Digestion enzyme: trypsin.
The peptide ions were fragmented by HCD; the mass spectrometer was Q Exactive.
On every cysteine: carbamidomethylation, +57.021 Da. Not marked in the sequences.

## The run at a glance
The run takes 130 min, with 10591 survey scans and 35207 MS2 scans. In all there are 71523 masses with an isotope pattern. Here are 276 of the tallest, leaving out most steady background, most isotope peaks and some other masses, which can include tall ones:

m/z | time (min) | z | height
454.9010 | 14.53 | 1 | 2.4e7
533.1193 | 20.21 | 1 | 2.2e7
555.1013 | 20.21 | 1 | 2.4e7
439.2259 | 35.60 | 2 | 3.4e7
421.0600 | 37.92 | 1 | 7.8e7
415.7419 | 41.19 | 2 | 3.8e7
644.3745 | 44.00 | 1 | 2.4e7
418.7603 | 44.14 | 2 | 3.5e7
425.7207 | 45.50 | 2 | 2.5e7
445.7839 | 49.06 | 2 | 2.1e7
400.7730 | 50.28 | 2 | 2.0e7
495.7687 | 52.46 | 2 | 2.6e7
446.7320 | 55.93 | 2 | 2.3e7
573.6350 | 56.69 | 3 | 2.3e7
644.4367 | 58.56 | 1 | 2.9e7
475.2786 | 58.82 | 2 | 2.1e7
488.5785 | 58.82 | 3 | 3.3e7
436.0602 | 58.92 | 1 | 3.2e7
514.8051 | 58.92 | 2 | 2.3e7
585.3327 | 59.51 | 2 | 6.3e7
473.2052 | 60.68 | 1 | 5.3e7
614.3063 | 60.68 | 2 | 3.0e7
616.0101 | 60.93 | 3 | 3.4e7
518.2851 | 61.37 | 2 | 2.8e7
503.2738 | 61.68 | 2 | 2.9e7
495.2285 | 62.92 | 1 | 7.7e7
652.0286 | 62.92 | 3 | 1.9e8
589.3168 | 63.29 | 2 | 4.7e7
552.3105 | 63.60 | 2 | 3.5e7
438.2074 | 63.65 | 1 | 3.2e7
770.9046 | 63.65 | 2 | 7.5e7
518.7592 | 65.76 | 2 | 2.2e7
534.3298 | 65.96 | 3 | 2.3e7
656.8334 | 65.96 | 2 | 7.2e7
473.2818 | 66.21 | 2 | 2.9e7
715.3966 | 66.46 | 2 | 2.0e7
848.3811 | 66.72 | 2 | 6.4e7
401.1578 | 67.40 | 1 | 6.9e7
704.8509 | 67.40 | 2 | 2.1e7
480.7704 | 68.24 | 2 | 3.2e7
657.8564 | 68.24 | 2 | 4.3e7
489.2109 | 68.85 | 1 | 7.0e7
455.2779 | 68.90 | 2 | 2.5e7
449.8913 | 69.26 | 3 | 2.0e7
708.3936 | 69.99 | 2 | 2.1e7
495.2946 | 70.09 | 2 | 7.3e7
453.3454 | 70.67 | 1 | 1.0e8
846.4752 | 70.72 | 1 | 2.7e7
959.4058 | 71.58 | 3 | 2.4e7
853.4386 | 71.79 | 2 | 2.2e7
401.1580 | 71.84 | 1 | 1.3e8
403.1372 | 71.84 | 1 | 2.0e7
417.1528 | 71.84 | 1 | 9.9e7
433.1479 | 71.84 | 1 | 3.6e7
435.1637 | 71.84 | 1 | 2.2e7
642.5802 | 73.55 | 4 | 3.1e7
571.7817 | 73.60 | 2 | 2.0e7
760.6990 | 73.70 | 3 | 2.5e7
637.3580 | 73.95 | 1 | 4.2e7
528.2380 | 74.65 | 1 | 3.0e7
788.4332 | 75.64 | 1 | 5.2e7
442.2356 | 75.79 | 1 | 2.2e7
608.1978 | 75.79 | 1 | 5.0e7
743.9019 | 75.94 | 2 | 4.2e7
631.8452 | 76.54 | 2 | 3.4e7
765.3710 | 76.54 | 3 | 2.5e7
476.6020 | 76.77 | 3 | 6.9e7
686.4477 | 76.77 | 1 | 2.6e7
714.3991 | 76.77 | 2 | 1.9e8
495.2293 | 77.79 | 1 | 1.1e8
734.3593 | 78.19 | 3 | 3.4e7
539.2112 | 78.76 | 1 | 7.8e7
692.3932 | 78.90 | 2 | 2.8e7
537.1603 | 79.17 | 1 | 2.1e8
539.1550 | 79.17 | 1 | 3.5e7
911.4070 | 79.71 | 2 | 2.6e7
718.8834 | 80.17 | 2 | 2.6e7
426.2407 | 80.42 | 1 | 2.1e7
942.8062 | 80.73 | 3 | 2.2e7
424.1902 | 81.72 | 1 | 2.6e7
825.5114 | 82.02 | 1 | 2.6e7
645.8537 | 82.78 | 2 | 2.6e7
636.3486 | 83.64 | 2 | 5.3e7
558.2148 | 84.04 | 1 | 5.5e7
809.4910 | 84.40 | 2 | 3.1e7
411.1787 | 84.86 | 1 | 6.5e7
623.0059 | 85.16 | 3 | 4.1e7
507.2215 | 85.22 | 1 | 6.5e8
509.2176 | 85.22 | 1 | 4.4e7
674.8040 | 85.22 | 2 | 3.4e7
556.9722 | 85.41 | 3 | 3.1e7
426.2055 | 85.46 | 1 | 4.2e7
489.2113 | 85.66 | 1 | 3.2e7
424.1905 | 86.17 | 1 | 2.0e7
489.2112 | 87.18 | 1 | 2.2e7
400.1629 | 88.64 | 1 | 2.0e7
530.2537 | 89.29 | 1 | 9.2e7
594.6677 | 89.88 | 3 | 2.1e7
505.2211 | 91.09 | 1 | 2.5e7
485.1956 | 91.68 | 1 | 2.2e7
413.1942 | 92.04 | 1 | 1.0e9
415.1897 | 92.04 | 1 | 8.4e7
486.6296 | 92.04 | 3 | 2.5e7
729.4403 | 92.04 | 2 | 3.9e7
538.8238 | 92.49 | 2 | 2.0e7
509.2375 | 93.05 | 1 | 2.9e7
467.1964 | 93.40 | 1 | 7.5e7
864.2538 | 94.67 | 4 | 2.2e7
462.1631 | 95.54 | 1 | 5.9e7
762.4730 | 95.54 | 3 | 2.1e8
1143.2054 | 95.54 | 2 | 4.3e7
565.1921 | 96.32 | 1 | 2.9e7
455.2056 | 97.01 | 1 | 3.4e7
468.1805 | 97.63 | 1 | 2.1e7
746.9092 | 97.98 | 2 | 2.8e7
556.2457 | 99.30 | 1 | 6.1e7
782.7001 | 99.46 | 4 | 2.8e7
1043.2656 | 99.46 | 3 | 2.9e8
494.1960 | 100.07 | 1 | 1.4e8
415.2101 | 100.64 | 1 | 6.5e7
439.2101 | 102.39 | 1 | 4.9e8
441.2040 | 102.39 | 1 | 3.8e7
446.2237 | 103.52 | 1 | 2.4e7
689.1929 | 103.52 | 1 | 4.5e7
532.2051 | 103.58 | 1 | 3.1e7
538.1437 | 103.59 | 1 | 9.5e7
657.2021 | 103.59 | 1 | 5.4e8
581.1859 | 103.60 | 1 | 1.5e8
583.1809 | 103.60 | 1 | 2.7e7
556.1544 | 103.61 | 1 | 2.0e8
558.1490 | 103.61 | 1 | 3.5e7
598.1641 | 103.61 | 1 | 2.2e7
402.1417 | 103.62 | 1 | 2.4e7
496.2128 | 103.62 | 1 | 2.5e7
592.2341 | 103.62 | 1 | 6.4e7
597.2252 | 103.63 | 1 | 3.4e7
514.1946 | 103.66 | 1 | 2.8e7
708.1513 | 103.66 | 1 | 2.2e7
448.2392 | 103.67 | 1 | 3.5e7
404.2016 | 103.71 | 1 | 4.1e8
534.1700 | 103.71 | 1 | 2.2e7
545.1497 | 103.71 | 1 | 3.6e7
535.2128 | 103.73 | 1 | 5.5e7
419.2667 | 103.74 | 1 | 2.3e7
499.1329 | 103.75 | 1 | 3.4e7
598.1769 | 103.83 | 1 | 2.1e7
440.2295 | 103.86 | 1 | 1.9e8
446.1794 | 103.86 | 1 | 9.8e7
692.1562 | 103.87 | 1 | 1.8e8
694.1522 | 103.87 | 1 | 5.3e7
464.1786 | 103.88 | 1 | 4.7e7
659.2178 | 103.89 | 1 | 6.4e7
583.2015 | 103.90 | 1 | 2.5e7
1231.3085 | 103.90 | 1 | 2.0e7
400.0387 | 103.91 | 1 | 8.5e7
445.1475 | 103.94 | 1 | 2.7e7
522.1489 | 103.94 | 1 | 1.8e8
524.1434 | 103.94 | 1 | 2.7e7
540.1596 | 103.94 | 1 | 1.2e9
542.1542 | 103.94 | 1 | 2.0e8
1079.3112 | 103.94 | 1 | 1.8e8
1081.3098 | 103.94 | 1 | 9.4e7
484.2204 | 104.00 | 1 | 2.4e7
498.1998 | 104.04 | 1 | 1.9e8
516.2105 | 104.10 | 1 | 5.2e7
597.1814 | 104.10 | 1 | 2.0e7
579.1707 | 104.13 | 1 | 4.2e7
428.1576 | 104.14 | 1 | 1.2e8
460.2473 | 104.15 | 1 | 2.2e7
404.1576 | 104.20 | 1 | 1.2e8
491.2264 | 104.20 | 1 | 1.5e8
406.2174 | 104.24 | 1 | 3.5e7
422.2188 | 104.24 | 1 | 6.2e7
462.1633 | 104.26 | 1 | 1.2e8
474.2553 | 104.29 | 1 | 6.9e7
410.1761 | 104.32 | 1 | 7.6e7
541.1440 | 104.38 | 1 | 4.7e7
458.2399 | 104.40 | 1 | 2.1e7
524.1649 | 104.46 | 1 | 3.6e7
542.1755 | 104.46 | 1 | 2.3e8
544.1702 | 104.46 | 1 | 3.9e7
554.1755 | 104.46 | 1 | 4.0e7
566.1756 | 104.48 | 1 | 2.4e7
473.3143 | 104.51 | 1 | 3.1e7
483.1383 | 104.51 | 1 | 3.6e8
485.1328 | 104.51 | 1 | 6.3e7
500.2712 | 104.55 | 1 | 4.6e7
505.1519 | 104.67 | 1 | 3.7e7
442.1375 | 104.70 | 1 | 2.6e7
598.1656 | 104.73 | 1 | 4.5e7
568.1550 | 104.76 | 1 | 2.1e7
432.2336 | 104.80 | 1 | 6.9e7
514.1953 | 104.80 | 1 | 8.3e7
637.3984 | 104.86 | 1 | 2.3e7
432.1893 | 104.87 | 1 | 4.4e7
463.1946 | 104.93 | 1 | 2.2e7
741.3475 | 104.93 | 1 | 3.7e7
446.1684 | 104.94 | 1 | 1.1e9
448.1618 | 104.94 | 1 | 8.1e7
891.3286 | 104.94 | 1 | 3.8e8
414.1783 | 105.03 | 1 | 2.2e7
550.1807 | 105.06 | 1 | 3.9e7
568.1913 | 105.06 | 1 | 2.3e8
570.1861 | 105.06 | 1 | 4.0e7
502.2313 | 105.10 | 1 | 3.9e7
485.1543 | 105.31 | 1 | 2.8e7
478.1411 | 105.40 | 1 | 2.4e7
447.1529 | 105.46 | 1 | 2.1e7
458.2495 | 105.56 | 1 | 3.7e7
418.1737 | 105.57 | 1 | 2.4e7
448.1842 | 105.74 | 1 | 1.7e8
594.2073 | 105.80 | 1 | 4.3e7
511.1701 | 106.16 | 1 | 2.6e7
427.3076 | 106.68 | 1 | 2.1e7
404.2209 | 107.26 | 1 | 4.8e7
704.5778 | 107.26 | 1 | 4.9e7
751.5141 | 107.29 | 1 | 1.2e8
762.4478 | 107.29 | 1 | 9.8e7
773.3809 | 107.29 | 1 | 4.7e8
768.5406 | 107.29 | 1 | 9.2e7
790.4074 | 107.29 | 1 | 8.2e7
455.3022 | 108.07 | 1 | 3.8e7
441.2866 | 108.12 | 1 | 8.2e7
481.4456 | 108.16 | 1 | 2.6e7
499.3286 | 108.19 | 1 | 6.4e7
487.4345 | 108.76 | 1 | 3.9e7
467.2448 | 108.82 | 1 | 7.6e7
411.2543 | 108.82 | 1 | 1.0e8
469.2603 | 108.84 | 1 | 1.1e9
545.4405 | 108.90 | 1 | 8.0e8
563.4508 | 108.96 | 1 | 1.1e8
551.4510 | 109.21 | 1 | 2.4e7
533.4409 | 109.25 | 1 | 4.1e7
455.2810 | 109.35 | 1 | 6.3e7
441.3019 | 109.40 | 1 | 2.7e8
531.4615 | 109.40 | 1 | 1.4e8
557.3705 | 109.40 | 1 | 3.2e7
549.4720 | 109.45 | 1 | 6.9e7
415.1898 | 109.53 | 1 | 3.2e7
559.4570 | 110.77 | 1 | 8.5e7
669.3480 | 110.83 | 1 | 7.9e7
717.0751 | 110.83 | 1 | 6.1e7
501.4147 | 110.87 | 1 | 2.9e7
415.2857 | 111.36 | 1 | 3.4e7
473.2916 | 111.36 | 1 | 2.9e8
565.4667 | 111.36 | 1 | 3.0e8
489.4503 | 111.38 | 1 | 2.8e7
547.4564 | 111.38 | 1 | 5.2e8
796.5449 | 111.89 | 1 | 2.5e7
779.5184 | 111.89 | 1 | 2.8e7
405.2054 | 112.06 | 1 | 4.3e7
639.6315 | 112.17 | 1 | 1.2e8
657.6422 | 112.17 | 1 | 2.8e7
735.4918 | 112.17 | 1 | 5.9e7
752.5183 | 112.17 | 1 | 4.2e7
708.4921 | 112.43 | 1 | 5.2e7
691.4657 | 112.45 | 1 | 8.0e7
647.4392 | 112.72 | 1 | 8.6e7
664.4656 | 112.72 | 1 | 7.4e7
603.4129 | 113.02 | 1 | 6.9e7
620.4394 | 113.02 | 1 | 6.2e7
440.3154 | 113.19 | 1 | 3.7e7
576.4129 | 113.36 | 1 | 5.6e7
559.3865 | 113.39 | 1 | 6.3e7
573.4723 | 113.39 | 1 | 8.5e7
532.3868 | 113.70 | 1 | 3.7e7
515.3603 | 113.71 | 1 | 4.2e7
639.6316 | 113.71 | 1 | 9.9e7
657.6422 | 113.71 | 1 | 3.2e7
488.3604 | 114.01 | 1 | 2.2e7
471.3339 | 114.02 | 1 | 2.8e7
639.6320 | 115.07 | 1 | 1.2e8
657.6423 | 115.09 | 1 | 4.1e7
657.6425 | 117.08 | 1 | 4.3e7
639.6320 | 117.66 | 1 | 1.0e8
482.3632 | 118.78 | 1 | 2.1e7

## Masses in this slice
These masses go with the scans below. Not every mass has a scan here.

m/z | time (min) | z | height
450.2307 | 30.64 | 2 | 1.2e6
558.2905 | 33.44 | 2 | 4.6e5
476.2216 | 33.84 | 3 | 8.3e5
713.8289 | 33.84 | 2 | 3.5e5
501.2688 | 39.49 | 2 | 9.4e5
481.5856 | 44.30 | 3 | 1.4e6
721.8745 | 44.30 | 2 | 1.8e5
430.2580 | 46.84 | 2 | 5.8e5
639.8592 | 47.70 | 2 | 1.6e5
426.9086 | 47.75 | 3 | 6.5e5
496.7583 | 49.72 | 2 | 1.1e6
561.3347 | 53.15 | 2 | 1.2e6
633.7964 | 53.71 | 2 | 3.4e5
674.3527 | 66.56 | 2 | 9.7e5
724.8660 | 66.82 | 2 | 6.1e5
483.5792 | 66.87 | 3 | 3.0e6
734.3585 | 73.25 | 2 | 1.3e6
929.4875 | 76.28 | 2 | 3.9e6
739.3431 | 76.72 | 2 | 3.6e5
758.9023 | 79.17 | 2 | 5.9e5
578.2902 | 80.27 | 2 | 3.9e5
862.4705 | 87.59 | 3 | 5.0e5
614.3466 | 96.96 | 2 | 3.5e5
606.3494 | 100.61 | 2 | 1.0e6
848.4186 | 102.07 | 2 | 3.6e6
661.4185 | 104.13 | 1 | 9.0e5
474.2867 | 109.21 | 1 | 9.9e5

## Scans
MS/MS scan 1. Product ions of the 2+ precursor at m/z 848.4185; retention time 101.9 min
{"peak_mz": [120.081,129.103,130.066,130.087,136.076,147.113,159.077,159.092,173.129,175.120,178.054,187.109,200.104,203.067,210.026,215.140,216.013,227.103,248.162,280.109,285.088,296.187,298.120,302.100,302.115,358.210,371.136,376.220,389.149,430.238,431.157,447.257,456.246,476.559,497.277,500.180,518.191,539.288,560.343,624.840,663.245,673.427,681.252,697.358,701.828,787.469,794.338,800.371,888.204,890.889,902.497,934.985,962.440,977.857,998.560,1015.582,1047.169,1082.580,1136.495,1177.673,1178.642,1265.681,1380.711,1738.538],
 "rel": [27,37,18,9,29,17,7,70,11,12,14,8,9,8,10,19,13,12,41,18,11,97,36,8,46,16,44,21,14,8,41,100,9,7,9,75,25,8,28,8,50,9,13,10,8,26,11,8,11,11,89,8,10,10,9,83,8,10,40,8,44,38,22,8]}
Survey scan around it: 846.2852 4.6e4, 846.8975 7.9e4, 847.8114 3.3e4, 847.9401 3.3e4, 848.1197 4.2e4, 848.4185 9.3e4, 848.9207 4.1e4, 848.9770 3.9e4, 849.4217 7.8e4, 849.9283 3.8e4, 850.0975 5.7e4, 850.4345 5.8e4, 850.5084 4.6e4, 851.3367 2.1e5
Candidate: (+42.01)-SWDSYIDNLIAQTK, 99%
Assignments:
m/z 129.103: y1-H2O
m/z 130.087: y1-NH3
m/z 136.076: immonium Y
m/z 147.113: y1
m/z 159.092: immonium W
m/z 200.104: internal AQ
m/z 203.067: internal DS
m/z 248.162: y2
m/z 298.120: b2-H2O
m/z 302.115: internal WD
m/z 358.210: y3-H2O
m/z 371.136: internal WDS-H2O
m/z 376.220: y3
m/z 389.149: internal WDS
m/z 431.157: b3
m/z 447.257: y4
m/z 456.246: internal IDNL
m/z 500.180: b4-H2O
m/z 518.191: b4
m/z 560.343: y5
m/z 663.245: b5-H2O
m/z 673.427: y6
m/z 681.252: b5
m/z 787.469: y7
m/z 794.338: b6
m/z 902.497: y8
m/z 998.560: y9-NH3
m/z 1015.582: y9
m/z 1136.495: b9
m/z 1178.642: y10
m/z 1265.681: y11
m/z 1380.711: y12

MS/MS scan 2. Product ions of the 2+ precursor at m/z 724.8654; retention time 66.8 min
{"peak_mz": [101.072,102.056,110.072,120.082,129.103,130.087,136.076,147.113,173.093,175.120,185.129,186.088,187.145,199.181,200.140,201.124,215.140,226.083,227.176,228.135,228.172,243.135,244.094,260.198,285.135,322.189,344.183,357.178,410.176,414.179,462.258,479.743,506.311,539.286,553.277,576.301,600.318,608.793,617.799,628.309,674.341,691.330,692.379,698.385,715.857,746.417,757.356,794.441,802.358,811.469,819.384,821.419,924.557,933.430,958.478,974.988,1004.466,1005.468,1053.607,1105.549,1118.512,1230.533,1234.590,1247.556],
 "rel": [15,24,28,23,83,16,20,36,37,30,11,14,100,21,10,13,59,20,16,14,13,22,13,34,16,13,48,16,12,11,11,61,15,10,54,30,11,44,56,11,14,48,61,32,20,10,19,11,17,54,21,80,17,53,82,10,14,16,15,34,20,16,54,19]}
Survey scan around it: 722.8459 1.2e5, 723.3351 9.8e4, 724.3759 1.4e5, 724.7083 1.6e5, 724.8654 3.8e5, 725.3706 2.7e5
Candidate: TIEFHEGELAFR, 99%
Assignments:
m/z 102.056: immonium E
m/z 110.072: immonium H
m/z 120.082: immonium F
m/z 175.120: y1
m/z 185.129: internal LA
m/z 187.145: a2
m/z 215.140: b2
m/z 243.135: internal IE
m/z 285.135: internal FH
m/z 322.189: y2
m/z 344.183: b3
m/z 414.179: internal EFH
m/z 479.743: y8++
m/z 506.311: y4
m/z 553.277: y9++
m/z 600.318: a5
m/z 608.793: y10-H2O++
m/z 617.799: y10++
m/z 628.309: b5
m/z 674.341: y11++
m/z 692.379: y6
m/z 715.857: p-H2O++
m/z 757.356: b6
m/z 821.419: y7
m/z 958.478: y8
m/z 1105.549: y9
m/z 1234.590: y10

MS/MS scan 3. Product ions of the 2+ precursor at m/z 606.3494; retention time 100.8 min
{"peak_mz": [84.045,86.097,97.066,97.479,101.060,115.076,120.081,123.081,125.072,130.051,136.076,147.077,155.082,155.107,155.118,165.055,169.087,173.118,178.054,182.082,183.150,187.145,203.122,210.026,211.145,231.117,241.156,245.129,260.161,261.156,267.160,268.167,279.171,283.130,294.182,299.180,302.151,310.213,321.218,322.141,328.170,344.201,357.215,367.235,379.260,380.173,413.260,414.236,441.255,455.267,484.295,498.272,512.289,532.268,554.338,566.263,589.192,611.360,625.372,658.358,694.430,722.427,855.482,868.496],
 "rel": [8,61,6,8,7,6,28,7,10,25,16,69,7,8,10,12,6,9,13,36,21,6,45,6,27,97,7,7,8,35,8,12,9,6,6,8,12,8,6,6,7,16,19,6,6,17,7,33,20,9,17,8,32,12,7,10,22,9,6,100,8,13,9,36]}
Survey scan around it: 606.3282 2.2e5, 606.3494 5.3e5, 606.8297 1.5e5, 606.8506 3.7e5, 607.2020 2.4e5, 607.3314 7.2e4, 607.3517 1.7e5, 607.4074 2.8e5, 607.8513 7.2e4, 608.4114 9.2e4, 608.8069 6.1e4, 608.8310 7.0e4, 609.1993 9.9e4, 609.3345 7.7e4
Candidate: VMIPLPFGPLQ, 99%
Assignments:
m/z 84.045: immonium Q-NH3
m/z 86.097: immonium L/I
m/z 120.081: immonium F
m/z 130.051: y1-NH3
m/z 147.077: y1
m/z 155.082: internal GP
m/z 183.150: internal IP-CO
m/z 203.122: a2
m/z 211.145: internal IP
m/z 231.117: b2
m/z 245.129: internal PF
m/z 260.161: y2
m/z 268.167: internal GPL
m/z 302.151: internal PFG
m/z 344.201: b3
m/z 357.215: y3
m/z 413.260: a4
m/z 414.236: y4
m/z 441.255: b4
m/z 455.267: internal MIPL
m/z 512.289: internal PLPFG
m/z 554.338: b5
m/z 658.358: y6
m/z 855.482: b8
m/z 868.496: y8

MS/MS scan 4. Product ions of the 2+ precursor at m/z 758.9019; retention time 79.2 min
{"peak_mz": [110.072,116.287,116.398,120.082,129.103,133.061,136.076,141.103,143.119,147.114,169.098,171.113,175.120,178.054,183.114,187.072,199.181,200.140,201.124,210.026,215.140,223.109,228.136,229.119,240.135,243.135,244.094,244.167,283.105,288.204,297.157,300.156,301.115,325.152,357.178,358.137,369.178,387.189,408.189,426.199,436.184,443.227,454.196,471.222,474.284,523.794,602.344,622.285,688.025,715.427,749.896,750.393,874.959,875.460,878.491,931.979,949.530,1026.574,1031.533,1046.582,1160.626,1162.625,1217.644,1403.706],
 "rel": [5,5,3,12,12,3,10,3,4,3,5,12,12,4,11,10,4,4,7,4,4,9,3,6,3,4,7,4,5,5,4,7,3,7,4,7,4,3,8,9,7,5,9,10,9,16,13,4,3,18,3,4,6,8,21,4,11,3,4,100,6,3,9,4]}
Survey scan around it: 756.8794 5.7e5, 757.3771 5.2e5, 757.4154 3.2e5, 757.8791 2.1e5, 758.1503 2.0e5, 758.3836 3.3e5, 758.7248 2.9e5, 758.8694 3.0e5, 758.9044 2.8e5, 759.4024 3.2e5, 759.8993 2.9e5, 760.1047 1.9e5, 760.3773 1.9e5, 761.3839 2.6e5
Candidate: LGEGNPAYLQWIR, 99%
Assignments:
m/z 136.076: immonium Y
m/z 141.103: internal PA-CO
m/z 143.119: a2
m/z 169.098: internal PA
m/z 171.113: b2
m/z 175.120: y1
m/z 187.072: internal GE
m/z 244.094: internal GEG
m/z 283.105: internal EGN-H2O
m/z 288.204: y2
m/z 300.156: b3
m/z 301.115: internal EGN
m/z 357.178: b4
m/z 358.137: internal GEGN
m/z 443.227: a5
m/z 454.196: b5-NH3
m/z 471.222: b5
m/z 474.284: y3
m/z 523.794: y8++
m/z 602.344: y4
m/z 622.285: b7-NH3
m/z 715.427: y5
m/z 749.896: p-H2O++
m/z 750.393: p-NH3++
m/z 878.491: y6
m/z 949.530: y7
m/z 1046.582: y8
m/z 1160.626: y9
m/z 1217.644: y10
m/z 1403.706: y12

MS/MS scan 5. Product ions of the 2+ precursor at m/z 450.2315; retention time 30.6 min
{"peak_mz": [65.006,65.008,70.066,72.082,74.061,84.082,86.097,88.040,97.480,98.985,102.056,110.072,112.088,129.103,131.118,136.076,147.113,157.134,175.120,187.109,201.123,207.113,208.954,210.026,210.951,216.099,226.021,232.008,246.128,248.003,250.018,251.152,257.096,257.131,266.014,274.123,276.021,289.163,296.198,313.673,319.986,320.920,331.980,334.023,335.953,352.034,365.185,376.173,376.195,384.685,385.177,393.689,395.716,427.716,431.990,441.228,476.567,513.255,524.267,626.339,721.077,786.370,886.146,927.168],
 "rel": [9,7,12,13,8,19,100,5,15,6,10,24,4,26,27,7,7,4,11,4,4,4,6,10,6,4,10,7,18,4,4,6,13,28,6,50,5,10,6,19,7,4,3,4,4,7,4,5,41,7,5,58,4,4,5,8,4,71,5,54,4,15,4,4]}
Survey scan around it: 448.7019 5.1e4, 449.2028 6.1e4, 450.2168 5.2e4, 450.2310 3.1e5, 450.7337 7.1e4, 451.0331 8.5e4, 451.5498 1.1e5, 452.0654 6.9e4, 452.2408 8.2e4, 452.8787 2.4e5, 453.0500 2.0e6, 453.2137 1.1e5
Candidate: ICIHSGGR, 99%
Assignments:
m/z 86.097: immonium L/I
m/z 110.072: immonium H
m/z 112.088: immonium R-NH3
m/z 175.120: y1
m/z 246.128: a2
m/z 251.152: internal IH
m/z 257.131: y5++
m/z 274.123: b2
m/z 289.163: y3
m/z 313.673: y6++
m/z 376.195: y4
m/z 384.685: y7-H2O++
m/z 385.177: y7-NH3++
m/z 393.689: y7++
m/z 441.228: p-H2O++
m/z 513.255: y5
m/z 524.267: b4
m/z 626.339: y6
m/z 786.370: y7

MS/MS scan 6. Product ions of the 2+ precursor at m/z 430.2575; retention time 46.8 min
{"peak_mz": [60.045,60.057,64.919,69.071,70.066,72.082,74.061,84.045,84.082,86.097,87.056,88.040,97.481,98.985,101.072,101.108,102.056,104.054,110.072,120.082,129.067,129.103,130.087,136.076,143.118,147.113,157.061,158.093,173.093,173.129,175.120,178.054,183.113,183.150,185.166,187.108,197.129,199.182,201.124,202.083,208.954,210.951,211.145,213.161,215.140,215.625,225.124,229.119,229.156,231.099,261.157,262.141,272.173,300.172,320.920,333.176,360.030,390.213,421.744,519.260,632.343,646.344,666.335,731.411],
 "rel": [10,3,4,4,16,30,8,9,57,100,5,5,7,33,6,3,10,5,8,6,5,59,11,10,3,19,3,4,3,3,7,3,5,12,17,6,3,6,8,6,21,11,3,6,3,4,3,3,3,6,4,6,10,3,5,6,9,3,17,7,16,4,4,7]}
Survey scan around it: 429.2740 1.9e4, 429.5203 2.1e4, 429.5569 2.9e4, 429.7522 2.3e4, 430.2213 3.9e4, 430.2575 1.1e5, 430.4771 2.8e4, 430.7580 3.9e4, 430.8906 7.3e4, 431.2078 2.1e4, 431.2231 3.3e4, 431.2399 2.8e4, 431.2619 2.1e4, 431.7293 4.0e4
Candidate: KVLWADK, 95%
Assignments:
m/z 72.082: immonium V
m/z 84.082: immonium K-NH3
m/z 86.097: immonium L/I
m/z 88.040: immonium D
m/z 101.108: a1
m/z 129.103: y1-H2O
m/z 130.087: y1-NH3
m/z 147.113: y1
m/z 211.145: b2-NH3
m/z 262.141: y2
m/z 333.176: y3
m/z 421.744: p-NH3++
m/z 519.260: y4
m/z 632.343: y5
m/z 731.411: y6

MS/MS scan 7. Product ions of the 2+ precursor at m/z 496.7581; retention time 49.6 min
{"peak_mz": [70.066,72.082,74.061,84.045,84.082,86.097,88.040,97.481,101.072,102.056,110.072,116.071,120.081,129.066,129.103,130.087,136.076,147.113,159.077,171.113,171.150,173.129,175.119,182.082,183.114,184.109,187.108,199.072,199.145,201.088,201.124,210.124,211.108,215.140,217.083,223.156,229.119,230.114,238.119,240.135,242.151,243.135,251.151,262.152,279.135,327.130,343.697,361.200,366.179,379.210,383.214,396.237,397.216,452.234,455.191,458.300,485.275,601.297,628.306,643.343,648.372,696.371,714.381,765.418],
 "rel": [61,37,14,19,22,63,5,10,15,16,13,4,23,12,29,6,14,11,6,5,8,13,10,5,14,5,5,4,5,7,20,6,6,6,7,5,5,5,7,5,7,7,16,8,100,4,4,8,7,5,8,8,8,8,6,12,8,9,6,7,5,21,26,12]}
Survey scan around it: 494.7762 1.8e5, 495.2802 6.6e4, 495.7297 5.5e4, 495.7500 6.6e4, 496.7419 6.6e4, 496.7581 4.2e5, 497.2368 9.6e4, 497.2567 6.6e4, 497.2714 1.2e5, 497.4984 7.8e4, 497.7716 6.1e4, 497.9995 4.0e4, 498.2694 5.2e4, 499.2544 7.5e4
Candidate: AGTDQKLPY, 99%
Assignments:
m/z 70.066: immonium P
m/z 74.061: immonium T
m/z 84.045: immonium Q-NH3
m/z 84.082: immonium K-NH3
m/z 86.097: immonium L/I
m/z 88.040: immonium D
m/z 101.072: a2
m/z 129.066: b2
m/z 136.076: immonium Y
m/z 159.077: internal GT
m/z 182.082: y1
m/z 199.072: internal TD-H2O
m/z 217.083: internal TD
m/z 230.114: b3
m/z 279.135: y2
m/z 327.130: b4-H2O
m/z 397.216: b8-H2O++
m/z 452.234: y8-H2O++
m/z 455.191: b5-H2O
m/z 485.275: internal DQKL
m/z 601.297: b6
m/z 648.372: y5
m/z 696.371: b7-H2O
m/z 714.381: b7

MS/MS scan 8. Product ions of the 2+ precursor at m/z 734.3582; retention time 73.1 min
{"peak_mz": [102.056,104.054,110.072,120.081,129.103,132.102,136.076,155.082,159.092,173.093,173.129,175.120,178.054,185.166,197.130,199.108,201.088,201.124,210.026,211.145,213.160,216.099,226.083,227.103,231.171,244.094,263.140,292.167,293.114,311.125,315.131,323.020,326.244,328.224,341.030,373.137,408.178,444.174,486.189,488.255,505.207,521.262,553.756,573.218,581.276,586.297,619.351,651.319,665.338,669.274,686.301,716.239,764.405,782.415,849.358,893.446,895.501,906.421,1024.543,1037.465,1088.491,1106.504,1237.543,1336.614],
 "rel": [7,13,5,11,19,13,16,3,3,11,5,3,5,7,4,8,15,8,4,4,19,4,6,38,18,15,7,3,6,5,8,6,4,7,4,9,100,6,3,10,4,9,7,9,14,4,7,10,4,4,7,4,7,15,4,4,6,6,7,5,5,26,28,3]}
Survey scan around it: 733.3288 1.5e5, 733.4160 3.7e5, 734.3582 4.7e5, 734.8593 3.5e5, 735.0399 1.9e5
Candidate: AENEEIYKEMVL, 99%
Assignments:
m/z 102.056: immonium E
m/z 104.054: immonium M
m/z 132.102: y1
m/z 136.076: immonium Y
m/z 173.093: a2
m/z 201.088: b2
m/z 213.160: y2-H2O
m/z 231.171: y2
m/z 315.131: b3
m/z 373.137: internal ENE
m/z 444.174: b4
m/z 488.255: internal KEMV
m/z 553.756: b9++
m/z 573.218: b5
m/z 619.351: y5
m/z 669.274: b6-NH3
m/z 686.301: b6
m/z 764.405: y6-H2O
m/z 782.415: y6
m/z 849.358: b7
m/z 895.501: y7
m/z 1024.543: y8
m/z 1088.491: b9-H2O
m/z 1106.504: b9
m/z 1237.543: b10
m/z 1336.614: b11

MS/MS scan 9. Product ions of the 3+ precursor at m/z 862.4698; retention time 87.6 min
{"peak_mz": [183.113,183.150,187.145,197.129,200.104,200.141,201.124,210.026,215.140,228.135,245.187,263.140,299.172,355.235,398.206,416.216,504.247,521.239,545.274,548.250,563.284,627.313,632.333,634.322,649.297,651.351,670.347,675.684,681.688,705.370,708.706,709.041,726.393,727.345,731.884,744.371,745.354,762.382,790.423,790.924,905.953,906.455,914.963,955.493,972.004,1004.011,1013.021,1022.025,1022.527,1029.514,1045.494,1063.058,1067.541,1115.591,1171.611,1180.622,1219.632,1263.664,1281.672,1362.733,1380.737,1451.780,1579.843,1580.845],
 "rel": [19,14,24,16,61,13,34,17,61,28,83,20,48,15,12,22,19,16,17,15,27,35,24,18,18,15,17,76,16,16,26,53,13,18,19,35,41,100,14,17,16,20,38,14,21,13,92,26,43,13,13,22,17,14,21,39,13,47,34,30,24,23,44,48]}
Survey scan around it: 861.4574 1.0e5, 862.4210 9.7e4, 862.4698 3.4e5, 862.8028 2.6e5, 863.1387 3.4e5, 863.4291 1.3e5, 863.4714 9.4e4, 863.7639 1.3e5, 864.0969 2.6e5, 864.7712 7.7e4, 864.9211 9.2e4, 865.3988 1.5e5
Candidate: not identified

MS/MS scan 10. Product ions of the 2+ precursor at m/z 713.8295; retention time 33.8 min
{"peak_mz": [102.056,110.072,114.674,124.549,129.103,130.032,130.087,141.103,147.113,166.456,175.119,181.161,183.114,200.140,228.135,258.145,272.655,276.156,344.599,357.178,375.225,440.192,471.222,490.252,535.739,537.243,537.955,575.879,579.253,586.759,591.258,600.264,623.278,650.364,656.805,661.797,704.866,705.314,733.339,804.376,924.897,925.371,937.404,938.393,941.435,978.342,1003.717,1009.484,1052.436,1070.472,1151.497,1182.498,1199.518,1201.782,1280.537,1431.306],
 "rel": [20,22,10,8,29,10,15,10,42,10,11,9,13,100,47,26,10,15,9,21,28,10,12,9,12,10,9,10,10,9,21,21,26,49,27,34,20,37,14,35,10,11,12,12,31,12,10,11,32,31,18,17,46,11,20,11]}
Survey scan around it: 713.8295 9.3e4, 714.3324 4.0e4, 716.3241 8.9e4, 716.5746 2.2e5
Candidate: NIEEHANEDVEK, 99%
Assignments:
m/z 102.056: immonium E
m/z 110.072: immonium H
m/z 129.103: y1-H2O
m/z 130.087: y1-NH3
m/z 147.113: y1
m/z 200.140: a2
m/z 228.135: b2
m/z 258.145: y2-H2O
m/z 276.156: y2
m/z 357.178: b3
m/z 375.225: y3
m/z 471.222: y8++
m/z 490.252: y4
m/z 535.739: y9++
m/z 591.258: y10-H2O++
m/z 600.264: y10++
m/z 623.278: b5
m/z 656.805: y11++
m/z 705.314: p-NH3++
m/z 733.339: y6
m/z 804.376: y7
m/z 937.404: b8
m/z 941.435: y8
m/z 1052.436: b9
m/z 1070.472: y9
m/z 1151.497: b10
m/z 1182.498: y10-NH3
m/z 1199.518: y10
m/z 1280.537: b11

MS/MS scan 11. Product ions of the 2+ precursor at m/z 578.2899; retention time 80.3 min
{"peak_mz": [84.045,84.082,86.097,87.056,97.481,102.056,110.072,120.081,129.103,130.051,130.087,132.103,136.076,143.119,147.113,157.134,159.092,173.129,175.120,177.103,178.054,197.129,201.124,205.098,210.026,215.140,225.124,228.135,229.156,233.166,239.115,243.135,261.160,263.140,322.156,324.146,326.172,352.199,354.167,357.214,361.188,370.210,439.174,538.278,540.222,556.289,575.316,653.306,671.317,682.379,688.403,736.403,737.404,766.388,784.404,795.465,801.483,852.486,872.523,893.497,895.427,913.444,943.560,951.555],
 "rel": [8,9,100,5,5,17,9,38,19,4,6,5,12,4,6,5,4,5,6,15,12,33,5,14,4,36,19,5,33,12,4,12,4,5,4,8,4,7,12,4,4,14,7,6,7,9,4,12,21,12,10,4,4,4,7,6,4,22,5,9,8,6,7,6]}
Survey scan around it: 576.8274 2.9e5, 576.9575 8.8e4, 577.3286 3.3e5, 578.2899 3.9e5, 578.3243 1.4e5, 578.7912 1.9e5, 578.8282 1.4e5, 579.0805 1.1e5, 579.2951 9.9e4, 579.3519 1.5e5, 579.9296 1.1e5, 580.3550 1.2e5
Candidate: ELEIDWHTI, 99%
Assignments:
m/z 84.045: immonium E-H2O
m/z 86.097: immonium L/I
m/z 102.056: a1
m/z 110.072: immonium H
m/z 132.103: y1
m/z 159.092: immonium W
m/z 215.140: a2
m/z 225.124: b2-H2O
m/z 239.115: internal HT
m/z 243.135: b2
m/z 324.146: internal WH
m/z 352.199: y3-H2O
m/z 354.167: b3-H2O
m/z 370.210: y3
m/z 439.174: internal DWH
m/z 538.278: y4-H2O
m/z 540.222: internal DWHT
m/z 556.289: y4
m/z 653.306: y5-H2O
m/z 671.317: y5
m/z 766.388: y6-H2O
m/z 784.404: y6
m/z 895.427: y7-H2O
m/z 913.444: y7

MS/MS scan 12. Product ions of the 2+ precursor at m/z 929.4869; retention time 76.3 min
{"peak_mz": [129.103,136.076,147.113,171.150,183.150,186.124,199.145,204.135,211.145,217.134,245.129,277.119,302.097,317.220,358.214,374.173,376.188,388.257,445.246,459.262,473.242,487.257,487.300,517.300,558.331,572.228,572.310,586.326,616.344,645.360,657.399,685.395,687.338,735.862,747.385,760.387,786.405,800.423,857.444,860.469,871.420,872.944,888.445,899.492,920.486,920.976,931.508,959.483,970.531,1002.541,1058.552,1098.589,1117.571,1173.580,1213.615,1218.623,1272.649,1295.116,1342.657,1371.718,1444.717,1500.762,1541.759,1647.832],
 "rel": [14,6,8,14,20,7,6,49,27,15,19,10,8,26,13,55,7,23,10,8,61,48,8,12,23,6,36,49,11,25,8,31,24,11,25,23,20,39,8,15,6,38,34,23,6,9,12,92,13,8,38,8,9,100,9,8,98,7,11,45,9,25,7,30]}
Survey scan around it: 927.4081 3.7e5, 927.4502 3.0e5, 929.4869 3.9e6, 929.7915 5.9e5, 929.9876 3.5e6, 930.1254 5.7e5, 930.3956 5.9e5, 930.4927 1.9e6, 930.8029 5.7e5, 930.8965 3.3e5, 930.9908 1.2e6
Candidate: IPFEVIDVAQDNEALGK, 55% / IPFEIVDVAQDNEALGK, 20%
Assignments (first sequence):
m/z 129.103: y1-H2O
m/z 147.113: y1
m/z 183.150: a2
m/z 186.124: y2-H2O
m/z 204.135: y2
m/z 211.145: b2
m/z 217.134: internal PF-CO
m/z 245.129: internal PF
m/z 277.119: internal FE
m/z 317.220: y3
m/z 358.214: b3
m/z 374.173: internal PFE
m/z 376.188: internal FEV
m/z 388.257: y4
m/z 459.262: a4
m/z 473.242: y9++
m/z 487.257: b4
m/z 517.300: y5
m/z 558.331: a5
m/z 586.326: b5
m/z 872.944: y16++
m/z 920.486: p-H2O++
m/z 920.976: p-NH3++
m/z 1272.649: y12
m/z 1371.718: y13
m/z 1500.762: y14
m/z 1541.759: b14
m/z 1647.832: y15

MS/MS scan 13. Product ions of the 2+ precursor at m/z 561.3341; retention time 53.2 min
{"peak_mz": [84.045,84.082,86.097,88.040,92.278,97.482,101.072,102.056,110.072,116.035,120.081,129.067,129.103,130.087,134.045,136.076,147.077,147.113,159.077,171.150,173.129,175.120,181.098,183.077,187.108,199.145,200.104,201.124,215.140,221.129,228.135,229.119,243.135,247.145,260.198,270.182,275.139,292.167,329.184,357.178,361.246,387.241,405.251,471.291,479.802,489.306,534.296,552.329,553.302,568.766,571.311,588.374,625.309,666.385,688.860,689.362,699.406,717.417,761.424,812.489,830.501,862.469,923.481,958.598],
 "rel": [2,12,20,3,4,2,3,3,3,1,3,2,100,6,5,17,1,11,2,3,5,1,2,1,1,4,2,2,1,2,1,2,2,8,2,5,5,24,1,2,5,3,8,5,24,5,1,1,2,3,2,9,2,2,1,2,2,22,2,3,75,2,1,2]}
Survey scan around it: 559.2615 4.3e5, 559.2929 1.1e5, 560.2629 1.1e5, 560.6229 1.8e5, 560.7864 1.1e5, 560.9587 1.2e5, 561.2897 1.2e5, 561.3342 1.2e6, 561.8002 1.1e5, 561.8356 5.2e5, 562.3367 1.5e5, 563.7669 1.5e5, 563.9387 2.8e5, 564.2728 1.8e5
Candidate: EIKYVQTLK, 90%
Assignments:
m/z 84.045: immonium E-H2O
m/z 84.082: immonium K-NH3
m/z 86.097: immonium L/I
m/z 101.072: immonium Q
m/z 102.056: a1
m/z 129.103: y1-H2O
m/z 130.087: y1-NH3
m/z 136.076: immonium Y
m/z 147.113: y1
m/z 215.140: a2
m/z 243.135: b2
m/z 260.198: y2
m/z 329.184: internal VQT
m/z 361.246: y3
m/z 405.251: internal IKY
m/z 471.291: y4-H2O
m/z 489.306: y4
m/z 534.296: b4
m/z 552.329: p-H2O++
m/z 588.374: y5
m/z 761.424: b6
m/z 862.469: b7

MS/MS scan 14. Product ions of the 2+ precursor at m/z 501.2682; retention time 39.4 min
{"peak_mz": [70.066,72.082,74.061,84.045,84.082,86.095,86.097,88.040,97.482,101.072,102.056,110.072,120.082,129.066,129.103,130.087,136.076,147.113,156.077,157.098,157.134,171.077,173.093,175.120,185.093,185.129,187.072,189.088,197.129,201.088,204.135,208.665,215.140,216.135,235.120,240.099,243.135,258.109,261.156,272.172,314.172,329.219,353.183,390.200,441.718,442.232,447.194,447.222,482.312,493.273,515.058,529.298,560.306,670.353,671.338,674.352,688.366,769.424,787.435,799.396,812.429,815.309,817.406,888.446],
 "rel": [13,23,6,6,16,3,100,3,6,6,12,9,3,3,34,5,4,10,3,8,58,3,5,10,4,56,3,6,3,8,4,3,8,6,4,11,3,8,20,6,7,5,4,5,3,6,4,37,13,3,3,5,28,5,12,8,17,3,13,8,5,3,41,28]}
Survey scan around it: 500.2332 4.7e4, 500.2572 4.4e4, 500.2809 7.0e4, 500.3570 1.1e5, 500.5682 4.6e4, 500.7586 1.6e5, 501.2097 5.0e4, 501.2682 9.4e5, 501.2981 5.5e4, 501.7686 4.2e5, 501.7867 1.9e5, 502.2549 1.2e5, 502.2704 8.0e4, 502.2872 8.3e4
Candidate: LAEQLGEGGK, 99%
Assignments:
m/z 84.045: immonium E-H2O
m/z 84.082: immonium K-NH3
m/z 86.097: immonium L/I
m/z 101.072: immonium Q
m/z 102.056: immonium E
m/z 129.103: y1-H2O
m/z 130.087: y1-NH3
m/z 147.113: y1
m/z 157.134: a2
m/z 173.093: internal AE-CO
m/z 185.129: b2
m/z 187.072: internal GE
m/z 201.088: internal AE
m/z 204.135: y2
m/z 240.099: internal EQ-H2O
m/z 258.109: internal EQ
m/z 261.156: y3
m/z 314.172: b3
m/z 390.200: y4
m/z 442.232: b4
m/z 447.222: y5
m/z 560.306: y6
m/z 670.353: y7-H2O
m/z 671.338: y7-NH3
m/z 688.366: y7
m/z 799.396: y8-H2O
m/z 817.406: y8
m/z 888.446: y9

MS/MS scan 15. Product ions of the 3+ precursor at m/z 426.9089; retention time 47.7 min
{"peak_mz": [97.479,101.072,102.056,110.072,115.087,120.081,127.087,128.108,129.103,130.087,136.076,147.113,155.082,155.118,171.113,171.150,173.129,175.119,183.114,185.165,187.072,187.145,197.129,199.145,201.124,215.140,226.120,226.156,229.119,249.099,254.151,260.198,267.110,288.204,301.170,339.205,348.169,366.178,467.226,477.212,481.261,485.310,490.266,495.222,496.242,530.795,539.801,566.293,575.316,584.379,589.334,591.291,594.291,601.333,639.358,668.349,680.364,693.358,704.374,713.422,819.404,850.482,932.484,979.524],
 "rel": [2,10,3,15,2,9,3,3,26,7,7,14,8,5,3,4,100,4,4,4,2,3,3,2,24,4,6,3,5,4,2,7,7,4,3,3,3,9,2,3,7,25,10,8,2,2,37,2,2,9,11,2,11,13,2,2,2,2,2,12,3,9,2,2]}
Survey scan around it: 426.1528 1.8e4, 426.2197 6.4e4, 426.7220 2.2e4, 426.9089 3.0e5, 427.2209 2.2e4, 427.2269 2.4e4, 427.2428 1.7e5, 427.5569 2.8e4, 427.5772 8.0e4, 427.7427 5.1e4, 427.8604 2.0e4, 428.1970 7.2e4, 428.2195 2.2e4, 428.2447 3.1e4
Candidate: TVVEHEVPQLK, 99%
Assignments:
m/z 101.072: immonium Q
m/z 102.056: immonium E
m/z 110.072: immonium H
m/z 129.103: y1-H2O
m/z 130.087: y1-NH3
m/z 147.113: y1
m/z 171.150: internal VV-CO
m/z 173.129: a2
m/z 183.114: b2-H2O
m/z 197.129: internal VP
m/z 199.145: internal VV
m/z 201.124: b2
m/z 226.120: internal PQ
m/z 229.119: internal VE
m/z 249.099: internal EH-H2O
m/z 260.198: y2
m/z 267.110: internal EH
m/z 339.205: internal PQL
m/z 348.169: b6++
m/z 366.178: internal VEH
m/z 481.261: y8-H2O++
m/z 485.310: y4
m/z 490.266: y8++
m/z 495.222: internal VEHE
m/z 530.795: y9-H2O++
m/z 539.801: y9++
m/z 566.293: b5
m/z 584.379: y5
m/z 589.334: y10++
m/z 713.422: y6
m/z 850.482: y7
m/z 979.524: y8

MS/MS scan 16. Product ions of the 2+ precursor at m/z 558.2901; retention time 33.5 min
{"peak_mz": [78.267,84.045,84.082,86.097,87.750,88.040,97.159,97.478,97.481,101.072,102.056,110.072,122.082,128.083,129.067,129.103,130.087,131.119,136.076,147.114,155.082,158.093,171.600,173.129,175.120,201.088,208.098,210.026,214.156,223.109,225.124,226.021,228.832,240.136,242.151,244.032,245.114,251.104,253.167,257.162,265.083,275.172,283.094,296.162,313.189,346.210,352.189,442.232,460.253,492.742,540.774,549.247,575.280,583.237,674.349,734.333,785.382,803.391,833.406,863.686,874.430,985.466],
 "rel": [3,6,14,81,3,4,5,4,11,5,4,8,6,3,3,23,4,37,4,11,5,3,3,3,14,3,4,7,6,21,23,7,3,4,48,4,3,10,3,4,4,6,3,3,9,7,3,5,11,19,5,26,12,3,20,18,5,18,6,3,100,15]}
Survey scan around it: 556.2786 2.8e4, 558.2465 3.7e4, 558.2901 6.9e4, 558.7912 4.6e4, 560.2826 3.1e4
Candidate: LQAEVDNAQK, 99%
Assignments:
m/z 84.045: immonium E-H2O
m/z 84.082: immonium K-NH3
m/z 86.097: immonium L/I
m/z 88.040: immonium D
m/z 101.072: immonium Q
m/z 102.056: immonium E
m/z 129.103: y1-H2O
m/z 130.087: y1-NH3
m/z 147.114: y1
m/z 201.088: internal AE
m/z 214.156: a2
m/z 225.124: b2-NH3
m/z 242.151: b2
m/z 257.162: y2-H2O
m/z 275.172: y2
m/z 296.162: b3-NH3
m/z 313.189: b3
m/z 346.210: y3
m/z 442.232: b4
m/z 460.253: y4
m/z 492.742: y9-H2O++
m/z 575.280: y5
m/z 674.349: y6
m/z 785.382: y7-H2O
m/z 803.391: y7
m/z 874.430: y8
m/z 985.466: y9-NH3

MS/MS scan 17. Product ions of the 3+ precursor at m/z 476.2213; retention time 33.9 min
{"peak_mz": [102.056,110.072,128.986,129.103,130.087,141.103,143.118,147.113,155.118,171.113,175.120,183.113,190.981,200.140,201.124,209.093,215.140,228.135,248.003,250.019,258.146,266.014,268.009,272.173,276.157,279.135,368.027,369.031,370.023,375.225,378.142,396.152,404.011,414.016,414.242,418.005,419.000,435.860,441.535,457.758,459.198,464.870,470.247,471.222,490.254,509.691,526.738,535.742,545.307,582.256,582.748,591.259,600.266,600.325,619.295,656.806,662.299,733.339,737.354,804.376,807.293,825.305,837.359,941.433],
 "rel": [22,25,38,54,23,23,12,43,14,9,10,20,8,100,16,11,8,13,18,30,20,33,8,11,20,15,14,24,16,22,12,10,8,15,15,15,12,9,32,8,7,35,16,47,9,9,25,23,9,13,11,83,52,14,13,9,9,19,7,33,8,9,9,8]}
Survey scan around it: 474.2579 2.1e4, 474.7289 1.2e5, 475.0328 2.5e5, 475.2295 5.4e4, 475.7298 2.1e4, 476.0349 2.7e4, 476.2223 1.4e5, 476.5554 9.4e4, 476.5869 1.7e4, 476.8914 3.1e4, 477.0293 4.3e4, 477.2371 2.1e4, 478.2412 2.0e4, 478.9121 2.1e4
Same neutral mass as scan 10, at another charge and at about the same time. The peaks in common include that scan's y4, y6, y7, y8, y8++, y9++, y10++ and y11++.
Candidate: NIEEHANEDVEK, 99%
Assignments:
m/z 102.056: immonium E
m/z 110.072: immonium H
m/z 129.103: y1-H2O
m/z 130.087: y1-NH3
m/z 147.113: y1
m/z 200.140: a2
m/z 228.135: b2
m/z 258.146: y2-H2O
m/z 276.157: y2
m/z 375.225: y3
m/z 378.142: internal EEH-H2O
m/z 396.152: internal EEH
m/z 471.222: y8++
m/z 490.254: y4
m/z 526.738: y9-H2O++
m/z 535.742: y9++
m/z 591.259: y10-H2O++
m/z 600.266: y10++
m/z 619.295: y5
m/z 656.806: y11++
m/z 733.339: y6
m/z 804.376: y7
m/z 941.433: y8

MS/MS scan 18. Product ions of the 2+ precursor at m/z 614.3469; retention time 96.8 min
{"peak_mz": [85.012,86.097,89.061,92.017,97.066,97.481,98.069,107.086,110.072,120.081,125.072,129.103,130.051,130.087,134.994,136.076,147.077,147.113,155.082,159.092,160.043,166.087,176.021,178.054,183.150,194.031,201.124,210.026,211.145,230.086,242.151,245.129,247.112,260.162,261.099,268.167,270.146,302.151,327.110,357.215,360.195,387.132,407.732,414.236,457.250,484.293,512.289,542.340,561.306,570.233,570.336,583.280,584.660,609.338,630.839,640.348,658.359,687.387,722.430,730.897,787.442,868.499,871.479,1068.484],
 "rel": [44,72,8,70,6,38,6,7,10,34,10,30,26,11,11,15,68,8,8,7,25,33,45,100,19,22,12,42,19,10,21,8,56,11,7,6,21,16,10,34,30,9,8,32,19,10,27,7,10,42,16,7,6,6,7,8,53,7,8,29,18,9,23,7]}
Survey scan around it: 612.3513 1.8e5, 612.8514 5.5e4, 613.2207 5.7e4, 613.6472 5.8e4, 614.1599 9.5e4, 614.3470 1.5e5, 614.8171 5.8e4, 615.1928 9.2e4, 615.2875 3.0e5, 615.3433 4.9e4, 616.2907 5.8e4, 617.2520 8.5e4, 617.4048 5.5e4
Against scan 3, this peptide measures about 16.00 Da heavier. Recurring here: that scan's y1, y2, y3, y4, y6 and y8. Moved by the same mass: scan 3's b2 to 247.112, b3 to 360.195, b4 to 457.250, b5 to 570.336, b8 to 871.479.
Candidate: VM(+15.99)IPLPFGPLQ, 99%
Assignments:
m/z 86.097: immonium L/I
m/z 120.081: immonium F
m/z 130.051: y1-NH3
m/z 147.077: y1
m/z 242.151: y2-H2O
m/z 247.112: b2
m/z 260.162: y2
m/z 268.167: internal GPL
m/z 302.151: internal PFG
m/z 357.215: y3
m/z 360.195: b3
m/z 414.236: y4
m/z 457.250: b4
m/z 512.289: internal PLPFG
m/z 542.340: a5
m/z 561.306: y5
m/z 570.336: b5
m/z 609.338: internal PLPFGP
m/z 658.359: y6
m/z 868.499: y8
m/z 871.479: b8

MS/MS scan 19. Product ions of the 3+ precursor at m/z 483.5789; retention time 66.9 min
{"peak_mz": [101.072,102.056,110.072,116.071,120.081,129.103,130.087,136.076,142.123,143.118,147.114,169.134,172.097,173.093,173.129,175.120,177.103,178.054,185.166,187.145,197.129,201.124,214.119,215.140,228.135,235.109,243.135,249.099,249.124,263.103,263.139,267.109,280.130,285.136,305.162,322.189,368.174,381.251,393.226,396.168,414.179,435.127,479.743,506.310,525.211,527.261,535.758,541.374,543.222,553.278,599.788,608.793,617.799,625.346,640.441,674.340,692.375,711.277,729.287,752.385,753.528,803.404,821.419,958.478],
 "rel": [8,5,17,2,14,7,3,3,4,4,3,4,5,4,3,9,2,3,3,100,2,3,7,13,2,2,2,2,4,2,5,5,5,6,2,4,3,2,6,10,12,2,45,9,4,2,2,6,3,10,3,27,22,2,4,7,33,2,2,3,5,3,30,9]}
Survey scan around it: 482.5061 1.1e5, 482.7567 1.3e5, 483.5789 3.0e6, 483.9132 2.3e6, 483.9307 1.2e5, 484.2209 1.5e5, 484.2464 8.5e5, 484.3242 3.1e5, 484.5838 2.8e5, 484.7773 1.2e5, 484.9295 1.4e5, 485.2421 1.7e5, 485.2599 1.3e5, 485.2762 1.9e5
Same neutral mass as scan 2, in a different charge state and at about the same time. Shared peaks include scan 2's y4, y6, y7, y8, y8++, y9++, y10++ and y11++.
Candidate: TIEFHEGELAFR, 99%
Assignments:
m/z 102.056: immonium E
m/z 110.072: immonium H
m/z 120.081: immonium F
m/z 175.120: y1
m/z 187.145: a2
m/z 197.129: b2-H2O
m/z 215.140: b2
m/z 243.135: internal IE
m/z 249.099: internal HE-H2O
m/z 267.109: internal HE
m/z 285.136: internal FH
m/z 305.162: y2-NH3
m/z 322.189: y2
m/z 393.226: y3
m/z 396.168: internal EFH-H2O
m/z 414.179: internal EFH
m/z 479.743: y8++
m/z 506.310: y4
m/z 527.261: internal IEFH
m/z 543.222: internal EFHE
m/z 553.278: y9++
m/z 608.793: y10-H2O++
m/z 617.799: y10++
m/z 674.340: y11++
m/z 692.375: y6
m/z 803.404: y7-H2O
m/z 821.419: y7
m/z 958.478: y8

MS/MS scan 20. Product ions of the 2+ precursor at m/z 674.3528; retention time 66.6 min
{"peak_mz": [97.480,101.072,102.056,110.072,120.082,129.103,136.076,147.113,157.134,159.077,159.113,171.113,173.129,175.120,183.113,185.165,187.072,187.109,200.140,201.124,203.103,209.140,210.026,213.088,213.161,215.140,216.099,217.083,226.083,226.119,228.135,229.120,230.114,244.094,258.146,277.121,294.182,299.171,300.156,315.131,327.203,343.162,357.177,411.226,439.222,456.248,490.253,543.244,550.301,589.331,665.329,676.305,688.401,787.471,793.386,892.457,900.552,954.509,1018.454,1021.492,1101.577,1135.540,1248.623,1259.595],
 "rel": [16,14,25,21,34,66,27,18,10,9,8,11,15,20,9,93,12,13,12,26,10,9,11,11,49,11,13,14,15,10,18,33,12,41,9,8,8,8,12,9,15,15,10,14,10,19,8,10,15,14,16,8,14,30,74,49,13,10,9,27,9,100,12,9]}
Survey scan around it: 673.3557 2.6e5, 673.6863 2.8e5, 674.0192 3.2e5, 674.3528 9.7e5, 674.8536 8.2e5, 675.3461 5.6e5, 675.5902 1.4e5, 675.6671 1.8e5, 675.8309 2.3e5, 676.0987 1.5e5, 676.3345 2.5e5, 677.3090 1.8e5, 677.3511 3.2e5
Candidate: VLNEVQDRFEV, 99%
Assignments:
m/z 101.072: immonium Q
m/z 102.056: immonium E
m/z 120.082: immonium F
m/z 185.165: a2
m/z 200.140: internal LN-CO
m/z 213.161: b2
m/z 216.099: internal NE-CO
m/z 226.083: internal NE-H2O
m/z 228.135: internal LN
m/z 229.120: y2-H2O
m/z 244.094: internal NE
m/z 277.121: internal FE
m/z 327.203: b3
m/z 343.162: internal NEV
m/z 357.177: internal LNE
m/z 439.222: b4-NH3
m/z 456.248: b4
m/z 550.301: y4
m/z 665.329: y5
m/z 793.386: y6
m/z 892.457: y7
m/z 954.509: b8
m/z 1021.492: y8
m/z 1101.577: b9
m/z 1135.540: y9
m/z 1248.623: y10

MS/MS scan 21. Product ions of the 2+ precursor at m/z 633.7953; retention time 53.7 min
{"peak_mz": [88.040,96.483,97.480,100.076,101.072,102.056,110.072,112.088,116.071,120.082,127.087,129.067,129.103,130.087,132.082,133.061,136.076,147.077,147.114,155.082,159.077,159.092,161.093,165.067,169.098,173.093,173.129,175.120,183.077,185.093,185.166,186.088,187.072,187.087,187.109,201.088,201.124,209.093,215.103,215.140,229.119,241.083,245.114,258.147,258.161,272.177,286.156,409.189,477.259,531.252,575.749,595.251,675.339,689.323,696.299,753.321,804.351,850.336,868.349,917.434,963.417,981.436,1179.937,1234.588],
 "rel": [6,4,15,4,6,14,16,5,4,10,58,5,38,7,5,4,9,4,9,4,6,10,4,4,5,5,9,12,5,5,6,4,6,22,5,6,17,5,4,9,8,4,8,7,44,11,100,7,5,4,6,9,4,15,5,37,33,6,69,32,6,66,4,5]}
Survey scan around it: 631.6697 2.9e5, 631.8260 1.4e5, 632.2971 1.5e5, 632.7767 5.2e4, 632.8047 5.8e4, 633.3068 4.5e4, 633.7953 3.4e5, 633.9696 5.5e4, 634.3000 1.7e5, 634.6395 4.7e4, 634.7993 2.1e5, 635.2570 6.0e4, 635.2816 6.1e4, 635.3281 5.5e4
Candidate: VWIDGTGESM(+15.99)R, 99%
Assignments:
m/z 88.040: immonium D
m/z 102.056: immonium E
m/z 112.088: immonium R-NH3
m/z 159.077: internal GT
m/z 159.092: immonium W
m/z 175.120: y1
m/z 187.072: internal GE
m/z 201.124: internal ID-CO
m/z 229.119: internal ID
m/z 258.161: a2
m/z 286.156: b2
m/z 409.189: y3
m/z 531.252: y5-CH4SO
m/z 575.749: y10-NH3++
m/z 595.251: y5
m/z 689.323: y7-CH4SO
m/z 696.299: y6
m/z 753.321: y7
m/z 804.351: y8-CH4SO
m/z 850.336: y8-H2O
m/z 868.349: y8
m/z 917.434: y9-CH4SO
m/z 963.417: y9-H2O
m/z 981.436: y9

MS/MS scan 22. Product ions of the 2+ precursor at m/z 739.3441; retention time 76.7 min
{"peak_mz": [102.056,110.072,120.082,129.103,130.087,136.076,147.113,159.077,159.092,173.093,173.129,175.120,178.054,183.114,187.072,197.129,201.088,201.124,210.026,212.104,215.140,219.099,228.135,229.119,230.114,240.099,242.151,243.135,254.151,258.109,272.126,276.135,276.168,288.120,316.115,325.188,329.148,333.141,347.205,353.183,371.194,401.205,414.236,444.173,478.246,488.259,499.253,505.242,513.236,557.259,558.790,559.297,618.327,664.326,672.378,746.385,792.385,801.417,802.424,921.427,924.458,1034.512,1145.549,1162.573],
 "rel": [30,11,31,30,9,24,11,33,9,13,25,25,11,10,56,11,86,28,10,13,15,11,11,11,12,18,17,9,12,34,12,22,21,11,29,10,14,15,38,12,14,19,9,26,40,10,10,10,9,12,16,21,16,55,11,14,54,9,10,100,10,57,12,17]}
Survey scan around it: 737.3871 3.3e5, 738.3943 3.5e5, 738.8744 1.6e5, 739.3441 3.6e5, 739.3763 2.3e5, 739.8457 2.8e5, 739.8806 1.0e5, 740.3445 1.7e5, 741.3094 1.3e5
Candidate: N(+0.98)AEQLEQWMATR, 99%
Assignments:
m/z 102.056: immonium E
m/z 159.077: a2
m/z 159.092: immonium W
m/z 173.093: internal AT
m/z 175.120: y1
m/z 187.072: b2
m/z 201.088: internal AE
m/z 215.140: internal LE-CO
m/z 230.114: internal EQ-CO
m/z 240.099: internal EQ-H2O
m/z 242.151: internal QL
m/z 243.135: internal LE
m/z 258.109: internal EQ
m/z 276.168: y2
m/z 288.120: a3
m/z 316.115: b3
m/z 329.148: internal AEQ
m/z 347.205: y3
m/z 353.183: internal EQL-H2O
m/z 371.194: internal EQL
m/z 444.173: b4
m/z 478.246: y4
m/z 499.253: internal QLEQ
m/z 557.259: b5
m/z 664.326: y5
m/z 792.385: y6
m/z 921.427: y7
m/z 1034.512: y8
m/z 1145.549: y9-NH3
m/z 1162.573: y9

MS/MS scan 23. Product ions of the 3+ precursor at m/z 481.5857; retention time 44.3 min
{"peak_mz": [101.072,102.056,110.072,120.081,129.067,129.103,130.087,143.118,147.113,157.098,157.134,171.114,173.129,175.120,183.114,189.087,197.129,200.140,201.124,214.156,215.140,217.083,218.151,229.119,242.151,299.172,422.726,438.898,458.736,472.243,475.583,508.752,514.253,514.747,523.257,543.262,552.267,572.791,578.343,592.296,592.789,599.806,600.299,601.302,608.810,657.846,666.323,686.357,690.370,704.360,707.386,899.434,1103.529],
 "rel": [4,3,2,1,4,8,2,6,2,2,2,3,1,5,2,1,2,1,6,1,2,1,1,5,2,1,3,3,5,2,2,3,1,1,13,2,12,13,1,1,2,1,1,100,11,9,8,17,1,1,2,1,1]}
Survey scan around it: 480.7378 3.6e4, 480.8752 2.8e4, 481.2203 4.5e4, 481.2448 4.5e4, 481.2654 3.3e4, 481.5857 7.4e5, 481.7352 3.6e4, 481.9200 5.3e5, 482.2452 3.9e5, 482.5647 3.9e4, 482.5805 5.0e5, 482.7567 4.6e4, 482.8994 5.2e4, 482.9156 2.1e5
Candidate: AGIGVENVEENRR, 99%
Assignments:
m/z 101.072: a2
m/z 102.056: immonium E
m/z 129.067: b2
m/z 129.103: internal GV-CO
m/z 143.118: internal GI-CO
m/z 157.098: internal GV
m/z 171.114: internal GI
m/z 175.120: y1
m/z 201.124: internal VE-CO
m/z 214.156: a3
m/z 229.119: internal VE
m/z 242.151: b3
m/z 299.172: b4
m/z 438.898: y11+++
m/z 458.736: y7++
m/z 475.583: p-H2O+++
m/z 514.253: y8-H2O++
m/z 514.747: y8-NH3++
m/z 523.257: y8++
m/z 572.791: y9++
m/z 592.296: y10-H2O++
m/z 592.789: y10-NH3++
m/z 601.302: y10++
m/z 657.846: y11++
m/z 686.357: y12++
m/z 899.434: y7-NH3

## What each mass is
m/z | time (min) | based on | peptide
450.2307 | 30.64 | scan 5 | ICIHSGGR
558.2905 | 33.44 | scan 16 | LQAEVDNAQK
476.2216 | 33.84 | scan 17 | NIEEHANEDVEK
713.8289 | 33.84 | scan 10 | NIEEHANEDVEK
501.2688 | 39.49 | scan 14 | LAEQLGEGGK
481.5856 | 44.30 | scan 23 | AGIGVENVEENRR
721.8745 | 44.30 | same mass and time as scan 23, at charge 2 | AGIGVENVEENRR
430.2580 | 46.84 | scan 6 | KVLWADK
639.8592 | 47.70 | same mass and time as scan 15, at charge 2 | TVVEHEVPQLK
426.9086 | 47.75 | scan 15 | TVVEHEVPQLK
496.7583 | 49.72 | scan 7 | AGTDQKLPY
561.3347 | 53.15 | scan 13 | EIKYVQTLK
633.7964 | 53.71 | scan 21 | VWIDGTGESM(+15.99)R
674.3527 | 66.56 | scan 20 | VLNEVQDRFEV
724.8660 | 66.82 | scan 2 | TIEFHEGELAFR
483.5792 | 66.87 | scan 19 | TIEFHEGELAFR
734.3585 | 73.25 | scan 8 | AENEEIYKEMVL
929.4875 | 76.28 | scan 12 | IPFEVIDVAQDNEALGK (uncertain)
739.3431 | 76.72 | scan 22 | N(+0.98)AEQLEQWMATR
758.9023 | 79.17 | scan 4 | LGEGNPAYLQWIR
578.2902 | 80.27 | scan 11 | ELEIDWHTI
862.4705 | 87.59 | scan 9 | unknown
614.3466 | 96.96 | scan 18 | VM(+15.99)IPLPFGPLQ
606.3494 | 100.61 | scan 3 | VMIPLPFGPLQ
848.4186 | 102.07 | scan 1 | (+42.01)-SWDSYIDNLIAQTK
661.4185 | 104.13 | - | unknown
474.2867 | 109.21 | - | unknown